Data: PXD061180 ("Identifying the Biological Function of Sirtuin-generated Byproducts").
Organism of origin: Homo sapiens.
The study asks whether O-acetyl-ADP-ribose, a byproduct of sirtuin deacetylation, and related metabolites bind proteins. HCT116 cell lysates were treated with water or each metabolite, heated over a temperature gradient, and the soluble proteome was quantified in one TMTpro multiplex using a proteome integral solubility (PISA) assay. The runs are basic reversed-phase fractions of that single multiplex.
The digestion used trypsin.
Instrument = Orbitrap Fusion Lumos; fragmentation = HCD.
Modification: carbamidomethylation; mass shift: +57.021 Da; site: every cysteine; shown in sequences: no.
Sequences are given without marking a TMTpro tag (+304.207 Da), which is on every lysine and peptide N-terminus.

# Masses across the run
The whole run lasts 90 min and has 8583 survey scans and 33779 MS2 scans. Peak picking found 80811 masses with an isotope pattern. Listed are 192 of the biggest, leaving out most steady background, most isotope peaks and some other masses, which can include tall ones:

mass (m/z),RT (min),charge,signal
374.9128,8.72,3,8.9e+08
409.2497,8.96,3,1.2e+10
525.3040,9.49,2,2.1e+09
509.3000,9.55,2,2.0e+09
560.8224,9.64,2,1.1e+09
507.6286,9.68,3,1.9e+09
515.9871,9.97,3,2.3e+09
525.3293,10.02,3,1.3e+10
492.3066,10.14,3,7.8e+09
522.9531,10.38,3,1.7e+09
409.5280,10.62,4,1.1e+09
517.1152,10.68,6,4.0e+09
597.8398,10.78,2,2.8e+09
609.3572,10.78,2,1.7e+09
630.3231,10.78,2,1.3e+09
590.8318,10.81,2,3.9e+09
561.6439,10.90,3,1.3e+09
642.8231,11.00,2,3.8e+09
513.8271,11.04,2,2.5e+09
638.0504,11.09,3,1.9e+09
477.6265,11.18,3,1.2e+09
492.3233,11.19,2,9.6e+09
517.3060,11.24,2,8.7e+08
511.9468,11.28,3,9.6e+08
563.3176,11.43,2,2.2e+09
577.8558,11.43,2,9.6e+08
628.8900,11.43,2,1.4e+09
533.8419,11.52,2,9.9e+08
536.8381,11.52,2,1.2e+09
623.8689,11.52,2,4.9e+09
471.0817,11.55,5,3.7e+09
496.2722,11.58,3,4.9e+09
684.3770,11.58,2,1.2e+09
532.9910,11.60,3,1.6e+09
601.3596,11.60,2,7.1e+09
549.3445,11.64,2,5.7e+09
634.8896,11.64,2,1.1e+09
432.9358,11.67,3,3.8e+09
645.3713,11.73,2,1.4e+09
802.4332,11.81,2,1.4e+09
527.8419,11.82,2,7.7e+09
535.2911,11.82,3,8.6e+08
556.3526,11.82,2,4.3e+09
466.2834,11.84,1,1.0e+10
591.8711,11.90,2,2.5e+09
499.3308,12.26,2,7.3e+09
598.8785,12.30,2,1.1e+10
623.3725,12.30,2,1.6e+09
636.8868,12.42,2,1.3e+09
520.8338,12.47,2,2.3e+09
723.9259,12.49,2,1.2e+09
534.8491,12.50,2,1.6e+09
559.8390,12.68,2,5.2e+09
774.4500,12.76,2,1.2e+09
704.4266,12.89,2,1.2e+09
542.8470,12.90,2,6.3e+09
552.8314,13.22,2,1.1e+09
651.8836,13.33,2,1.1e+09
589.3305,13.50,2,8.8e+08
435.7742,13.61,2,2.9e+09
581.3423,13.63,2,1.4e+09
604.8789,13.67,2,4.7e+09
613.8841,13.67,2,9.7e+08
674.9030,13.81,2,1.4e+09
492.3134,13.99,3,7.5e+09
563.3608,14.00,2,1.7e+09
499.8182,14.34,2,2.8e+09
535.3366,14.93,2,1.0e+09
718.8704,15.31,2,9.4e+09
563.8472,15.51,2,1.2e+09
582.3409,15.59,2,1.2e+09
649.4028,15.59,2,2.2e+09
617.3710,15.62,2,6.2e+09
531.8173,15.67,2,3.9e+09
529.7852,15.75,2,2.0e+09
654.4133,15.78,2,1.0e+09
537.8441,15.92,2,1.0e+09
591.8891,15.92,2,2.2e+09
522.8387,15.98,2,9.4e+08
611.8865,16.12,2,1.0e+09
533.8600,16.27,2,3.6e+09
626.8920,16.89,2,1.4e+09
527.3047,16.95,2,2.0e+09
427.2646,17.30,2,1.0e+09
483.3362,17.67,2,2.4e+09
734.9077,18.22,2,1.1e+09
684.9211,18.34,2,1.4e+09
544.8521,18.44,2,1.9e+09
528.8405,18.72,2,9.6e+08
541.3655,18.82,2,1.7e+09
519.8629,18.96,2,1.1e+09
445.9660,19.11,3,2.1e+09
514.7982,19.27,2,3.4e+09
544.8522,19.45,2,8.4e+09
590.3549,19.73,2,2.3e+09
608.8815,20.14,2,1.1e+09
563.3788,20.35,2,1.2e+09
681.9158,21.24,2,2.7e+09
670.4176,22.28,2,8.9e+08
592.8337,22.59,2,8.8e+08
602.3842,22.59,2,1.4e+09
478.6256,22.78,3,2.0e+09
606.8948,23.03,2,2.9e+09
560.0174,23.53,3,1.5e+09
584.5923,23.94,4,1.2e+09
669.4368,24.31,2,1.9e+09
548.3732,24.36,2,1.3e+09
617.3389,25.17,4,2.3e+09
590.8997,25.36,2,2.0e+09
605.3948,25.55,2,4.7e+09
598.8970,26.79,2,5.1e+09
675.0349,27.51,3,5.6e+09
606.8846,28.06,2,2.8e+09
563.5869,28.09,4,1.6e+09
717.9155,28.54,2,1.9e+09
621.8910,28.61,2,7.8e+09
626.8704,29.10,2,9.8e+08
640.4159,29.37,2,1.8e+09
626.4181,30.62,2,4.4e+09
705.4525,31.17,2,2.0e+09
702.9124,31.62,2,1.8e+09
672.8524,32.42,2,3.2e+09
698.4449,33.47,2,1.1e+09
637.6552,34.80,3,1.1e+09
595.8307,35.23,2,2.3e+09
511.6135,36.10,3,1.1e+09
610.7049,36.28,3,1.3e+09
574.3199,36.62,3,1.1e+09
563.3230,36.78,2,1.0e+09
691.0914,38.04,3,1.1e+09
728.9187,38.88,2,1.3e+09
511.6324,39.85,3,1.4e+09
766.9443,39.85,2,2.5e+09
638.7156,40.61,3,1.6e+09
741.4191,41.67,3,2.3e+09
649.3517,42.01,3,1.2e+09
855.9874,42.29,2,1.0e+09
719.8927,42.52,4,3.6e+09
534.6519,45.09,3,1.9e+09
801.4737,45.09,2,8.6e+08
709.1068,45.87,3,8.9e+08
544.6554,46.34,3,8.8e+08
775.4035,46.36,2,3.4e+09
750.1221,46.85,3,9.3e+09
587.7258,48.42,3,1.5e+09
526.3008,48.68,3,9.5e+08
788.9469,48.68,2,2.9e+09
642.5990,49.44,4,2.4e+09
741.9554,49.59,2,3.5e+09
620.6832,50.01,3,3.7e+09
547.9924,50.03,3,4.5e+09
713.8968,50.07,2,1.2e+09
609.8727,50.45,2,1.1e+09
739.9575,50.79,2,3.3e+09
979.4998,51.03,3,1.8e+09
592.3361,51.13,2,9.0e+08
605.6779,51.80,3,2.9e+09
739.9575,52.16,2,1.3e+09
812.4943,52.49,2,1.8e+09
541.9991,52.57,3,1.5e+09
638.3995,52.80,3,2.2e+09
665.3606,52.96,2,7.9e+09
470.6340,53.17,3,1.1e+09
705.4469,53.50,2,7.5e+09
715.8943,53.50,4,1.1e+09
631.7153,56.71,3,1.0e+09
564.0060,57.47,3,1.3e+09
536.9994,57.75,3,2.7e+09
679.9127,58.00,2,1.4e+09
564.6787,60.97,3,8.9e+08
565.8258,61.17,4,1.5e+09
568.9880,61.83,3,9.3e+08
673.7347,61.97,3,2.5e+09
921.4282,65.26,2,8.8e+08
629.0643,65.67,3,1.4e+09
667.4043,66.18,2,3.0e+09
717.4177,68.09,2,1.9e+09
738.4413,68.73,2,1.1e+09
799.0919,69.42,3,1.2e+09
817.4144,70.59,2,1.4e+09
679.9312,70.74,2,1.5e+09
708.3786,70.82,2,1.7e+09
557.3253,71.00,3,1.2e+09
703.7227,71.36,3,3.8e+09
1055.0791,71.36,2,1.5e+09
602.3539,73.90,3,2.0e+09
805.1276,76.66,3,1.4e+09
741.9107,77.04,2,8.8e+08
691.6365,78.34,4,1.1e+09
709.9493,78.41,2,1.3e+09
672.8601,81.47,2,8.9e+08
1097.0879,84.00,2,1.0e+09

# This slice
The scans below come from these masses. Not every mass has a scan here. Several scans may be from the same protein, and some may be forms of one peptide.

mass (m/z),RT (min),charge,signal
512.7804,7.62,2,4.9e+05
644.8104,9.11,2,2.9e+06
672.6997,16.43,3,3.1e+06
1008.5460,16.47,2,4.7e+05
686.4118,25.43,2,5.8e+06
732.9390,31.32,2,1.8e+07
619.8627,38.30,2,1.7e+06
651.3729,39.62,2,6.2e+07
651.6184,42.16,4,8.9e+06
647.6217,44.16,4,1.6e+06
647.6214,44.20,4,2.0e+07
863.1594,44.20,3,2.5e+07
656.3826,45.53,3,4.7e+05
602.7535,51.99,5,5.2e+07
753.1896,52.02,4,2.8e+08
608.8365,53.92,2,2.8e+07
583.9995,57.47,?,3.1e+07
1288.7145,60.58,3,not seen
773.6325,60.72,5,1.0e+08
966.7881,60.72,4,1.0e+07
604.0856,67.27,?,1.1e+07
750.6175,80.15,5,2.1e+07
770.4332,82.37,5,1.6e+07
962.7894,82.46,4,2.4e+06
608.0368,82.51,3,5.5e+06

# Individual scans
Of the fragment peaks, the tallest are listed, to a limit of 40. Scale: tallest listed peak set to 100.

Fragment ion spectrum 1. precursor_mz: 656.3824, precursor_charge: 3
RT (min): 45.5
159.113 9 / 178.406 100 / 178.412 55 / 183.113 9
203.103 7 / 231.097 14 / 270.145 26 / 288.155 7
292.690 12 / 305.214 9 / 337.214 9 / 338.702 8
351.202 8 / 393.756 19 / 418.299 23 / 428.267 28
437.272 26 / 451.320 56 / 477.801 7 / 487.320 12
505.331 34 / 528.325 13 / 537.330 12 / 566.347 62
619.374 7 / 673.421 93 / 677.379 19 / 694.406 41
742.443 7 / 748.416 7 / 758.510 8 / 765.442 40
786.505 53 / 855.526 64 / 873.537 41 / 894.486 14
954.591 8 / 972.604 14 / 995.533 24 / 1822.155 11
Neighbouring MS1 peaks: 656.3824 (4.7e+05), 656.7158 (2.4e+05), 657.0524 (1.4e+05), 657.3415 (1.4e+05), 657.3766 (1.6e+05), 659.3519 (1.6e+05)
Potential peptides:
1. ISPALSVTEAQDK	firm
Peak labels: 203.103 internal-TE-CO, 231.097 internal-TE, 270.145 internal-SVT-H2O, 288.155 internal-SVT, 305.214 intact tag, 338.702 y3-H2O++, 418.299 b1+, 451.320 y1+, 487.320 b2-H2O+, 505.331 b2+, 566.347 y2+, 673.421 b4+, 677.379 y3-NH3+, 694.406 y3+, 748.416 y4-NH3+, 758.510 a5+, 765.442 y4+, 786.505 b5+, 855.526 b6-H2O+, 873.537 b6+, 894.486 y5+, 954.591 b7-H2O+, 972.604 b7+, 995.533 y6+

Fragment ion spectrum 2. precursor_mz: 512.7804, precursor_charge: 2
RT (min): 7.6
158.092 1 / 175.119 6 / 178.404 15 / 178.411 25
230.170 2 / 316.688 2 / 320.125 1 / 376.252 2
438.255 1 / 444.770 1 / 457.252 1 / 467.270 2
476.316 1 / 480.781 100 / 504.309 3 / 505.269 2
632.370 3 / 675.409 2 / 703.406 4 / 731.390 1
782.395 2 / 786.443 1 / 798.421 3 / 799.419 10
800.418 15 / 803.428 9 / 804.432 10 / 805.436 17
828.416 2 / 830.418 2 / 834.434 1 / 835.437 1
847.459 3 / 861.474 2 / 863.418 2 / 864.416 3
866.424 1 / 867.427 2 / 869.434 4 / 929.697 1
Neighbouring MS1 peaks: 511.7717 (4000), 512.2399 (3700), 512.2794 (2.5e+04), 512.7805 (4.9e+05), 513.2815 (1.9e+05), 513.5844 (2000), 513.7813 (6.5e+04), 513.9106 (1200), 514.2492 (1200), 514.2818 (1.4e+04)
Potential peptides:
1. AQAGAM(ox)R	fair
Peak labels: 158.092 y1-NH3+, 175.119 y1+, 376.252 b1+, 457.252 y5-CH4SO+, 476.316 a2+, 480.781 parent-CH4SO++, 504.309 b2+, 632.370 b4+, 675.409 a5+, 703.406 b5+, 786.443 b6-CH4SO+

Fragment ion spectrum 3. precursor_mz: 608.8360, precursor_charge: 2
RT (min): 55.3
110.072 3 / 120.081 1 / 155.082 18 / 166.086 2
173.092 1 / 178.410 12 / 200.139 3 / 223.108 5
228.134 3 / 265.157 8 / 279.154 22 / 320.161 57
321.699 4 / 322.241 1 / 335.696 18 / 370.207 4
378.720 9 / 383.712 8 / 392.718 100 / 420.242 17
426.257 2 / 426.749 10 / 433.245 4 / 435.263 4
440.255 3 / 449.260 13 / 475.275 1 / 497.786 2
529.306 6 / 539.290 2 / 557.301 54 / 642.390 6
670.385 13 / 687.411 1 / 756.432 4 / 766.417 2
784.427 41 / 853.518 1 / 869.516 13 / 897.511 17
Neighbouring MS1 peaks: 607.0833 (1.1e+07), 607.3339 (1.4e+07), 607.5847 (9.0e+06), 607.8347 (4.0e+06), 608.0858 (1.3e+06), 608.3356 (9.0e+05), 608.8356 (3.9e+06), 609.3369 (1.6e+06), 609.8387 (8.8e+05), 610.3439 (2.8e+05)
Potential peptides:
1. DHINLPGF	firm
Peak labels: 110.072 Imm-H, 120.081 Imm-F, 155.082 internal-PG, 166.086 y1+, 200.139 internal-IN-CO, 223.108 y2+, 228.134 internal-IN, 320.161 y3+, 383.712 b4-H2O++, 392.718 b4++, 420.242 b1+, 433.245 y4+, 440.255 b5-H2O++, 449.260 b5++, 497.786 b6++, 529.306 a2+, 539.290 b2-H2O+, 557.301 b2+, 642.390 a3+, 670.385 b3+, 756.432 a4+, 766.417 b4-H2O+, 784.427 b4+, 869.516 a5+, 897.511 b5+

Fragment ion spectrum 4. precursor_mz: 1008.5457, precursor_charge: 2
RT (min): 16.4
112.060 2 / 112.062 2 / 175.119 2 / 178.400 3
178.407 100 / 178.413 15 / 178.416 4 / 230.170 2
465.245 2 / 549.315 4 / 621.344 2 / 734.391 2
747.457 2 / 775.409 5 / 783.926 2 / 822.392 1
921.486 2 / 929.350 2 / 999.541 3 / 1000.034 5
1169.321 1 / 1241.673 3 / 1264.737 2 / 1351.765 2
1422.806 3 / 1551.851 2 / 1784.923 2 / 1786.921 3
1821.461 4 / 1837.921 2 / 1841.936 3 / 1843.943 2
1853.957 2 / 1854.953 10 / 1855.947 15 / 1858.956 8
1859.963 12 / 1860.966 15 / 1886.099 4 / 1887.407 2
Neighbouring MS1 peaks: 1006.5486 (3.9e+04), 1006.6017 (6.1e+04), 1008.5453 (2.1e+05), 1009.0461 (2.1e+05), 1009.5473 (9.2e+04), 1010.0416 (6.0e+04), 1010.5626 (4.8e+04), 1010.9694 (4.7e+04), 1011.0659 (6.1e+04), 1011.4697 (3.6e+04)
Potential peptides:
1. CEASGKPEVQFR	firm
Peak labels: 175.119 y1+, 465.245 b1+, 549.315 y4+, 621.344 b6++, 734.391 b8++, 775.409 y6+, 783.926 b9++, 921.486 b11++, 999.541 parent-H2O++, 1000.034 parent-NH3++, 1241.673 b6+, 1264.737 y8+, 1351.765 y9+, 1422.806 y10+, 1551.851 y11+

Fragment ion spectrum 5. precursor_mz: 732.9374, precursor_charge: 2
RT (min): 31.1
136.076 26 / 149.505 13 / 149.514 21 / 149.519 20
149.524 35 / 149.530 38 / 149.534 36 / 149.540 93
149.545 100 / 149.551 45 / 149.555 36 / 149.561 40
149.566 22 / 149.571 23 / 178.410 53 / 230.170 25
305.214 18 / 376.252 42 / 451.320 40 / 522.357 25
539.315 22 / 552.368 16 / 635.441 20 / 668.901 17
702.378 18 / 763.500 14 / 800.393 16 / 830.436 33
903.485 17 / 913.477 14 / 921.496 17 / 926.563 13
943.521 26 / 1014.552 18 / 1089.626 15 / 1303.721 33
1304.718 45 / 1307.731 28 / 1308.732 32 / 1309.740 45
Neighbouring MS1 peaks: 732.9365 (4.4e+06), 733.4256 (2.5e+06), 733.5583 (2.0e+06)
Potential peptides:
1. AYYQLAK	firm
Peak labels: 136.076 Imm-Y, 305.214 intact tag, 376.252 b1+, 451.320 y1+, 522.357 y2+, 539.315 b2+, 635.441 y3+, 702.378 b3+, 763.500 y4+, 830.436 b4+, 926.563 y5+, 943.521 b5+, 1014.552 b6+, 1089.626 y6+

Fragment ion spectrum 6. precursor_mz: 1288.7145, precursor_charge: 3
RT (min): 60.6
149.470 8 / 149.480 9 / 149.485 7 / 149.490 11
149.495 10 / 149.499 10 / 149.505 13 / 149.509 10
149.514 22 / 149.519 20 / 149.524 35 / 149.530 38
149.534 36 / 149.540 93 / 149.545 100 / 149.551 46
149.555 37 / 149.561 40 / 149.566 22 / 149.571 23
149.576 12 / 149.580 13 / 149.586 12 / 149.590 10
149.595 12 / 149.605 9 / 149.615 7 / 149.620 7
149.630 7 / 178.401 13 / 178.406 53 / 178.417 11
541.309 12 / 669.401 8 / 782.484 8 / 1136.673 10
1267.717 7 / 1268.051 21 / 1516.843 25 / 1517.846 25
Potential peptides:
1. HNLITEM(ox)VALNPDFKPPADYKPPATR	tentative
Peak labels: 541.309 y5+, 669.401 b3+, 782.484 b4+, 1136.673 y7+, 1516.843 y11+, 1517.846 y11+ isotope

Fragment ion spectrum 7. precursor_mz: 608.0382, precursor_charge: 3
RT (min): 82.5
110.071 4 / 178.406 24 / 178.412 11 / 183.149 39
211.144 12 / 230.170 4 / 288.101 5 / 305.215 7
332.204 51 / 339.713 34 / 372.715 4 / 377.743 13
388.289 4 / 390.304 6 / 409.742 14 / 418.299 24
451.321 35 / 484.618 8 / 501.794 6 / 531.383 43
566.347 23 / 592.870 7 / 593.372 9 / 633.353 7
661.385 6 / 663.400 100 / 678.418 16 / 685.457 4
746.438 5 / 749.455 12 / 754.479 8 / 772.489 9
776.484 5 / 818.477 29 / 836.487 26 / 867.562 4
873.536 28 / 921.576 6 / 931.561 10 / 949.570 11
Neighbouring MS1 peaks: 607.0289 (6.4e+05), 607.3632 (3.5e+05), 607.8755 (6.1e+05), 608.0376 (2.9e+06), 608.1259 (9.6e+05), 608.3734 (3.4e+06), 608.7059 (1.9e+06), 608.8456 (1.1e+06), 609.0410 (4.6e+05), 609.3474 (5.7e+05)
Potential peptides:
1. ILM(ox)ASIPLPDK	firm
Peak labels: 183.149 internal-IP-CO, 211.144 internal-IP, 305.215 intact tag, 332.204 y3++, 390.304 a1+, 418.299 b1+, 451.321 y1+, 531.383 b2+, 566.347 y2+, 663.400 y3+, 678.418 b3+, 685.457 b4-CH4SO+, 749.455 b4+, 772.489 b5-CH4SO+, 776.484 y4+, 818.477 b5-H2O+, 836.487 b5+, 873.536 y5+, 921.576 a6+, 931.561 b6-H2O+, 949.570 b6+

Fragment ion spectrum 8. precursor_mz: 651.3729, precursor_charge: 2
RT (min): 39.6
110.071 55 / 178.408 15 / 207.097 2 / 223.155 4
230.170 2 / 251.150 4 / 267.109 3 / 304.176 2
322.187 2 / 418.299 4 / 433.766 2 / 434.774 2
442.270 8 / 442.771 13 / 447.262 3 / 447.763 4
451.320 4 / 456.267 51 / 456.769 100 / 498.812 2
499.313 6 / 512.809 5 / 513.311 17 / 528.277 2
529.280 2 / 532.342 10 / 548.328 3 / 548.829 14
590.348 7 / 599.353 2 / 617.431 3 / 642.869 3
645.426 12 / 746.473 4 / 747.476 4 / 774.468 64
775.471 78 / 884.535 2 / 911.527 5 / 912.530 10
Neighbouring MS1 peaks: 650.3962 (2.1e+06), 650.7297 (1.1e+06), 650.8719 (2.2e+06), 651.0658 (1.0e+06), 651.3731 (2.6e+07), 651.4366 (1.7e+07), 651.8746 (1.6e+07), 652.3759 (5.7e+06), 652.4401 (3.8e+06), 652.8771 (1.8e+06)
Potential peptides:
1. LNLEHIATS	firm
Peak labels: 110.071 Imm-H, 207.097 y2+, 223.155 internal-HI-CO, 251.150 internal-HI, 267.109 internal-EH, 322.187 internal-HIA, 418.299 b1+, 447.262 b5-H2O++, 456.267 b5++, 512.809 b6++, 528.277 y5+, 532.342 b2+, 548.328 b7++, 617.431 a3+, 645.426 b3+, 746.473 a4+, 774.468 b4+, 911.527 b5+

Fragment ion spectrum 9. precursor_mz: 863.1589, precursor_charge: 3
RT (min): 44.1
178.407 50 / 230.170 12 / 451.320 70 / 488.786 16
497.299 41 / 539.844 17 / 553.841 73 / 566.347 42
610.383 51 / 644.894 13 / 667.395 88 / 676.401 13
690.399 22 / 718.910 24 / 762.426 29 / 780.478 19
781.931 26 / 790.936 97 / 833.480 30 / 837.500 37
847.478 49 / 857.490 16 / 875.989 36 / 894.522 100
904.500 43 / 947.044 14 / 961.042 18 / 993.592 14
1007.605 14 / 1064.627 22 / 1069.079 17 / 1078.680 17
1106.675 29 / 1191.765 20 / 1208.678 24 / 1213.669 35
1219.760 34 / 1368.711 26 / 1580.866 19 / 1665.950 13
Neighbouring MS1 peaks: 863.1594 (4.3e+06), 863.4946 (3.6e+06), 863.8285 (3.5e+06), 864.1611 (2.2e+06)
Potential peptides:
1. HRPQVAIICGSGLGGLTDK	firm
Peak labels: 451.320 y1+, 488.786 b6-NH3++, 497.299 b6++, 553.841 b7++, 566.347 y2+, 610.383 b8++, 667.395 y3+, 690.399 b9++, 718.910 b10++, 762.426 b11++, 780.478 y4+, 781.931 b12-H2O++, 790.936 b12++, 837.500 y5+, 847.478 b13++, 857.490 parent-NH3+++, 875.989 b14++, 894.522 y6+, 904.500 b15++, 961.042 b16++, 993.592 b6+, 1007.605 y7+, 1064.627 y8+, 1069.079 b18++, 1078.680 a7+, 1106.675 b7+, 1191.765 a8+, 1208.678 y10+, 1219.760 b8+, 1368.711 y11+, 1580.866 b12+

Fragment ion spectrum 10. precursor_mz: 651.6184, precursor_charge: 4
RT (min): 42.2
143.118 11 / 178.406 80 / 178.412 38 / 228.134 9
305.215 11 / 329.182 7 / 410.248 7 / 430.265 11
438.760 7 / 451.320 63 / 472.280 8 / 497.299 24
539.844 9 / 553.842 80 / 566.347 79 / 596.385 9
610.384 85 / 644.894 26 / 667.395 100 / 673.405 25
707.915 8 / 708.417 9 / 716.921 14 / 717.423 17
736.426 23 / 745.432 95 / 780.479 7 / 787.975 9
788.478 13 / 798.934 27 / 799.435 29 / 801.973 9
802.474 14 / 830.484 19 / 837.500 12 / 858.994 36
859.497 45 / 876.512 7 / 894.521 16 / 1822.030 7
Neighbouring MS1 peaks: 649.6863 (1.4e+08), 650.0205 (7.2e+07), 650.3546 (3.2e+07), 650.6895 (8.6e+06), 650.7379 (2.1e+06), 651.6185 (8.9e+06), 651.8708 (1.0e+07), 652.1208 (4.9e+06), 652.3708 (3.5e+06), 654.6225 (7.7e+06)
Potential peptides: no confident match

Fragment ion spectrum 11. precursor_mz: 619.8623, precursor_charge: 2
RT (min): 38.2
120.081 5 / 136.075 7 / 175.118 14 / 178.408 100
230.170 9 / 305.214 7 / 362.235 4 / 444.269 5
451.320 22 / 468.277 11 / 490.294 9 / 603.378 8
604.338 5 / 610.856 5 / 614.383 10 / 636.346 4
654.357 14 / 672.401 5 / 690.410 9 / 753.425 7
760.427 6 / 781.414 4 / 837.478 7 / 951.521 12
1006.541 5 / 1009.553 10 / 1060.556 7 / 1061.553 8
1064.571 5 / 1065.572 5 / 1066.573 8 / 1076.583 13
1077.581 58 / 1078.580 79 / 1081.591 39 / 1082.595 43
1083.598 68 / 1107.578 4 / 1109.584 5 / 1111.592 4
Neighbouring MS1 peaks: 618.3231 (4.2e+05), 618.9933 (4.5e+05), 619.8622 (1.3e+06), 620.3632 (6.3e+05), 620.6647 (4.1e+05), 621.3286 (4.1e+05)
Potential peptides:
1. GQLSFNLR	good
Peak labels: 120.081 Imm-F, 175.118 y1+, 305.214 intact tag, 362.235 b1+, 490.294 b2+, 603.378 b3+, 610.856 parent-H2O++, 636.346 y5+, 672.401 b4-H2O+, 690.410 b4+, 837.478 b5+, 951.521 b6+

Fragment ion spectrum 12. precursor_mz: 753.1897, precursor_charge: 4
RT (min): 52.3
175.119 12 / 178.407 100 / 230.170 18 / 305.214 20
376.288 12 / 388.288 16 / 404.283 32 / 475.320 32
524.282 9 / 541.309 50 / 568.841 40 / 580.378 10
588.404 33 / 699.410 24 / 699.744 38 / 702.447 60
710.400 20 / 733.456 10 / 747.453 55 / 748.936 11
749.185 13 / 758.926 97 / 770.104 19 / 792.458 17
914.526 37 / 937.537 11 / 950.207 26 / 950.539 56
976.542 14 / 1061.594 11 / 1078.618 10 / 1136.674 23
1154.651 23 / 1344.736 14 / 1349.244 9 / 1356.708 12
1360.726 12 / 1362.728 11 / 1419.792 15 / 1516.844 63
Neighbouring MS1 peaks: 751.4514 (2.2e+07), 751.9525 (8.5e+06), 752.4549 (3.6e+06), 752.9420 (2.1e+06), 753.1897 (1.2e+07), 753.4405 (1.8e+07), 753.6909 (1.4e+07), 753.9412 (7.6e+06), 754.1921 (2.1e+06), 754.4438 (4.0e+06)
Potential peptides:
1. VALNPDFKPPADYKPPATR	firm
Peak labels: 175.119 y1+, 305.214 intact tag, 376.288 a1+, 404.283 b1+, 475.320 b2+, 524.282 y5-NH3+, 541.309 y5+, 568.841 y7++, 580.378 internal-FK, 588.404 b3+, 699.410 y13+++, 699.744 y13+++ isotope, 702.447 b4+, 710.400 y10++, 747.453 b8++, 748.936 parent-NH3++++, 749.185 parent-NH3++++ isotope, 758.926 y11++, 770.104 y15+++, 792.458 internal-PDFK, 914.526 b6+, 937.537 b12++, 976.542 internal-PPADYK, 1061.594 b7+, 1136.674 y7+, 1154.651 y15++, 1419.792 y10+, 1516.844 y11+

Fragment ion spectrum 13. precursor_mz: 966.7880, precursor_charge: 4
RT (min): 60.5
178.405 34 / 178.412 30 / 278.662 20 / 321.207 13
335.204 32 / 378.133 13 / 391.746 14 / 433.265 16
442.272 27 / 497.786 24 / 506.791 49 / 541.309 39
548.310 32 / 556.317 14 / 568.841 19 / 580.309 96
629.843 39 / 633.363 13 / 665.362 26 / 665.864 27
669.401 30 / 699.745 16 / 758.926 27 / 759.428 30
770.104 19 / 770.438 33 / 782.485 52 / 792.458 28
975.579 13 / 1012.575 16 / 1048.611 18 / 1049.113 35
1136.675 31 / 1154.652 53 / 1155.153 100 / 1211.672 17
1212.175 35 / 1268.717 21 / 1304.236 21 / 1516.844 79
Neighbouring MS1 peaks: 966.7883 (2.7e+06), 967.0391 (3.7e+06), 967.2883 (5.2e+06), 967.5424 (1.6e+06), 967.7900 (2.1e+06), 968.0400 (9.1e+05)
Compared with scan 12, this peptide measures about 854.39 Da heavier. Shared peaks include that scan's y5+, y7+, y7++, y11+, y11++, y15++ and y15+++.
Potential peptides:
1. HNLITEM(ox)VALNPDFKPPADYKPPATR	firm
Peak labels: 278.662 b2++, 335.204 b3++, 378.133 internal-TEM(ox), 391.746 b4++, 433.265 b5-H2O++, 442.272 b1+, 497.786 b6-H2O++, 506.791 b6++, 541.309 y5+, 556.317 b2+, 568.841 y7++, 580.309 b7++, 629.843 b8++, 665.362 b9++, 665.864 b9++ isotope, 669.401 b3+, 758.926 y11++, 759.428 y11++ isotope, 770.104 y15+++, 770.438 y15+++ isotope, 782.485 b4+, 792.458 internal-PDFK, 1012.575 b6+, 1048.611 y13++, 1049.113 y13++ isotope, 1136.675 y7+, 1154.652 y15++, 1155.153 y15++ isotope, 1211.672 y16++, 1212.175 y16++ isotope, 1516.844 y11+

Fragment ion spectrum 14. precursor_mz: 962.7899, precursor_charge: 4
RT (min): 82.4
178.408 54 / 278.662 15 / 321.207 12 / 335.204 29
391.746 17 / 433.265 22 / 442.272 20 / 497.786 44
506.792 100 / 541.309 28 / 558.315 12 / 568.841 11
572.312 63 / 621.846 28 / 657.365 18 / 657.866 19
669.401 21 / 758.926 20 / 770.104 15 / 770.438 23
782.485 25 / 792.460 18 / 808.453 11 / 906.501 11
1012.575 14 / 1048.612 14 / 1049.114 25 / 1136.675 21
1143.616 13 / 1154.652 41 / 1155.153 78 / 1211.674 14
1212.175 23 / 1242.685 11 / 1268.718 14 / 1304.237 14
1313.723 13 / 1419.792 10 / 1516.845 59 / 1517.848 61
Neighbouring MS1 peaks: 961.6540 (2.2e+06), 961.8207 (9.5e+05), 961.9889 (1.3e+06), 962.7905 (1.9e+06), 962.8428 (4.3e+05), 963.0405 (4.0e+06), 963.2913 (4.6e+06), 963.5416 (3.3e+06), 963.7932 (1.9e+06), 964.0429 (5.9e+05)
Against scan 13, this peptide measures about 15.99 Da lighter. The peaks in common include that scan's y7+, y7++, y11+, y11++, y13++, y15++, y15+++ and y16++. Moved by the same mass, divided by the ion's charge: that scan's b7++ to 572.312, b8++ to 621.846, b9++ to 657.365.
Potential peptides:
1. HNLITEMVALNPDFKPPADYKPPATR	firm
Peak labels: 278.662 b2++, 335.204 b3++, 391.746 b4++, 433.265 b5-H2O++, 442.272 b1+, 497.786 b6-H2O++, 506.792 b6++, 541.309 y5+, 568.841 y7++, 572.312 b7++, 621.846 b8++, 657.365 b9++, 657.866 b9++ isotope, 669.401 b3+, 758.926 y11++, 770.104 y15+++, 770.438 y15+++ isotope, 782.485 b4+, 792.460 internal-PDFK, 808.453 internal-DYKP, 1012.575 b6+, 1048.612 y13++, 1049.114 y13++ isotope, 1136.675 y7+, 1143.616 b7+, 1154.652 y15++, 1155.153 y15++ isotope, 1211.674 y16++, 1212.175 y16++ isotope, 1242.685 b8+, 1313.723 b9+, 1419.792 y10+, 1516.845 y11+, 1517.848 y11+ isotope

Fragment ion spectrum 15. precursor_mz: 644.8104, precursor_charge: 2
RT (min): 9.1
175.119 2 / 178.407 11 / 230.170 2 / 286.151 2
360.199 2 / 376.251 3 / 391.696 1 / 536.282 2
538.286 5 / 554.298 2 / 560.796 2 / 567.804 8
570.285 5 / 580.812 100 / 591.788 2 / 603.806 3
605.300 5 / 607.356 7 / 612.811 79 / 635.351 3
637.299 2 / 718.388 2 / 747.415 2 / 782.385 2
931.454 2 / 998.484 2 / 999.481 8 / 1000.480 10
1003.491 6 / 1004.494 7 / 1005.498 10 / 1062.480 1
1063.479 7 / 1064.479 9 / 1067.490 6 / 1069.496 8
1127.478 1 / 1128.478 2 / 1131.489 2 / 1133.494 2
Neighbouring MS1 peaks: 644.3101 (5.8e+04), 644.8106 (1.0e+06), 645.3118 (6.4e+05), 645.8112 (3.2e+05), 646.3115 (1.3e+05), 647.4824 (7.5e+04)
Potential peptides:
1. ACVM(ox)M(ox)QGR	good
Peak labels: 175.119 y1+, 360.199 y3+, 376.251 b1+, 536.282 b2+, 607.356 a3+, 612.811 parent-CH4SO++, 635.351 b3+, 718.388 b4-CH4SO+, 782.385 b4+

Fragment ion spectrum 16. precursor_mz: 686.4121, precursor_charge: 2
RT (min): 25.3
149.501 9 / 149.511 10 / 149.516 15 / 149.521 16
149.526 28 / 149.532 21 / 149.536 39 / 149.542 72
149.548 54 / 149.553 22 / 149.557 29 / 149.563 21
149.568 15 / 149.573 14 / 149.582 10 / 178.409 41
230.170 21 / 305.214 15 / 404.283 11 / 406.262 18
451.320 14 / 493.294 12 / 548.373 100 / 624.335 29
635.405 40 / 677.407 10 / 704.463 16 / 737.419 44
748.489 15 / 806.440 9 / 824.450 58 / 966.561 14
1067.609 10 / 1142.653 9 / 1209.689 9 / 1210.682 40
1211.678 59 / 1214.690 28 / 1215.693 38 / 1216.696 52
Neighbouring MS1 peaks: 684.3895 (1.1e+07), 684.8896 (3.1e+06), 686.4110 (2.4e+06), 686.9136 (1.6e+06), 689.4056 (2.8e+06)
Potential peptides:
1. TSMLSPK	firm
Peak labels: 305.214 intact tag, 406.262 b1+, 451.320 y1+, 493.294 b2+, 548.373 y2+, 624.335 b3+, 635.405 y3+, 677.407 parent-H2O++, 737.419 b4+, 748.489 y4+, 806.440 b5-H2O+, 824.450 b5+, 966.561 y6+

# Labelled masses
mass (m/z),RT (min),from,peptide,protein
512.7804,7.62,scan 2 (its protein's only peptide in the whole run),AQAGAM(ox)R (uncertain),"HAUS5, if the peptide is right (rests on one peptide)"
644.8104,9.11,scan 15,ACVM(ox)M(ox)QGR,PNP
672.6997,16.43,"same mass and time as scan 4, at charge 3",CEASGKPEVQFR,L1CAM
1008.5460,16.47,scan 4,CEASGKPEVQFR,L1CAM
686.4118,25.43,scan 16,TSMLSPK,VPS35
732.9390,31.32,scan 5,AYYQLAK,DNAJA3
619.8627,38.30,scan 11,GQLSFNLR,L1CAM
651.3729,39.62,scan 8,LNLEHIATS,VPS35
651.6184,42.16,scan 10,unknown,-
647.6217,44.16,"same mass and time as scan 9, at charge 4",HRPQVAIICGSGLGGLTDK,PNP
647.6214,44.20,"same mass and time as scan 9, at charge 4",HRPQVAIICGSGLGGLTDK,PNP
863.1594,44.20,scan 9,HRPQVAIICGSGLGGLTDK,PNP
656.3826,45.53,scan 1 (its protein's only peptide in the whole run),ISPALSVTEAQDK,SNX19 (rests on one peptide)
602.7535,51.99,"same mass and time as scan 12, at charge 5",VALNPDFKPPADYKPPATR,SF1
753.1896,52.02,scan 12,VALNPDFKPPADYKPPATR,SF1
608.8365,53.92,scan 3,DHINLPGF,PNP
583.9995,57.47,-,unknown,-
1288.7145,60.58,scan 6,HNLITEM(ox)VALNPDFKPPADYKPPATR (uncertain),"SF1, if the peptide is right"
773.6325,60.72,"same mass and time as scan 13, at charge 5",HNLITEM(ox)VALNPDFKPPADYKPPATR,SF1
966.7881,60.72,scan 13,HNLITEM(ox)VALNPDFKPPADYKPPATR,SF1
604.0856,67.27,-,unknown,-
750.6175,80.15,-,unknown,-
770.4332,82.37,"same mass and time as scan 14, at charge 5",HNLITEMVALNPDFKPPADYKPPATR,SF1
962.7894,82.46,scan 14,HNLITEMVALNPDFKPPADYKPPATR,SF1
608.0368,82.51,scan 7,ILM(ox)ASIPLPDK,PNP

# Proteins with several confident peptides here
- Scans 3, 7, 9 and 15: 4 peptides of Purine nucleoside phosphorylase (PNP, P00491). These scans cover residues 23-41, 77-84, 134-141 and 277-287 of its 289 residues.
- Scans 4 and 11: 2 peptides of Neural cell adhesion molecule L1 (L1CAM, P32004). These scans cover residues 57-68 and 964-971 of its 1257 residues.
- Scans 8 and 16: 2 peptides of Vacuolar protein sorting-associated protein 35 (VPS35, Q96QK1). These scans cover residues 55-61 and 383-391 of its 796 residues.
- Scans 12, 13 and 14: 2 peptides of Splicing factor 1 (SF1, Q15637). These scans cover residues 110-135 of its 639 residues. Scan 6 may belong here too.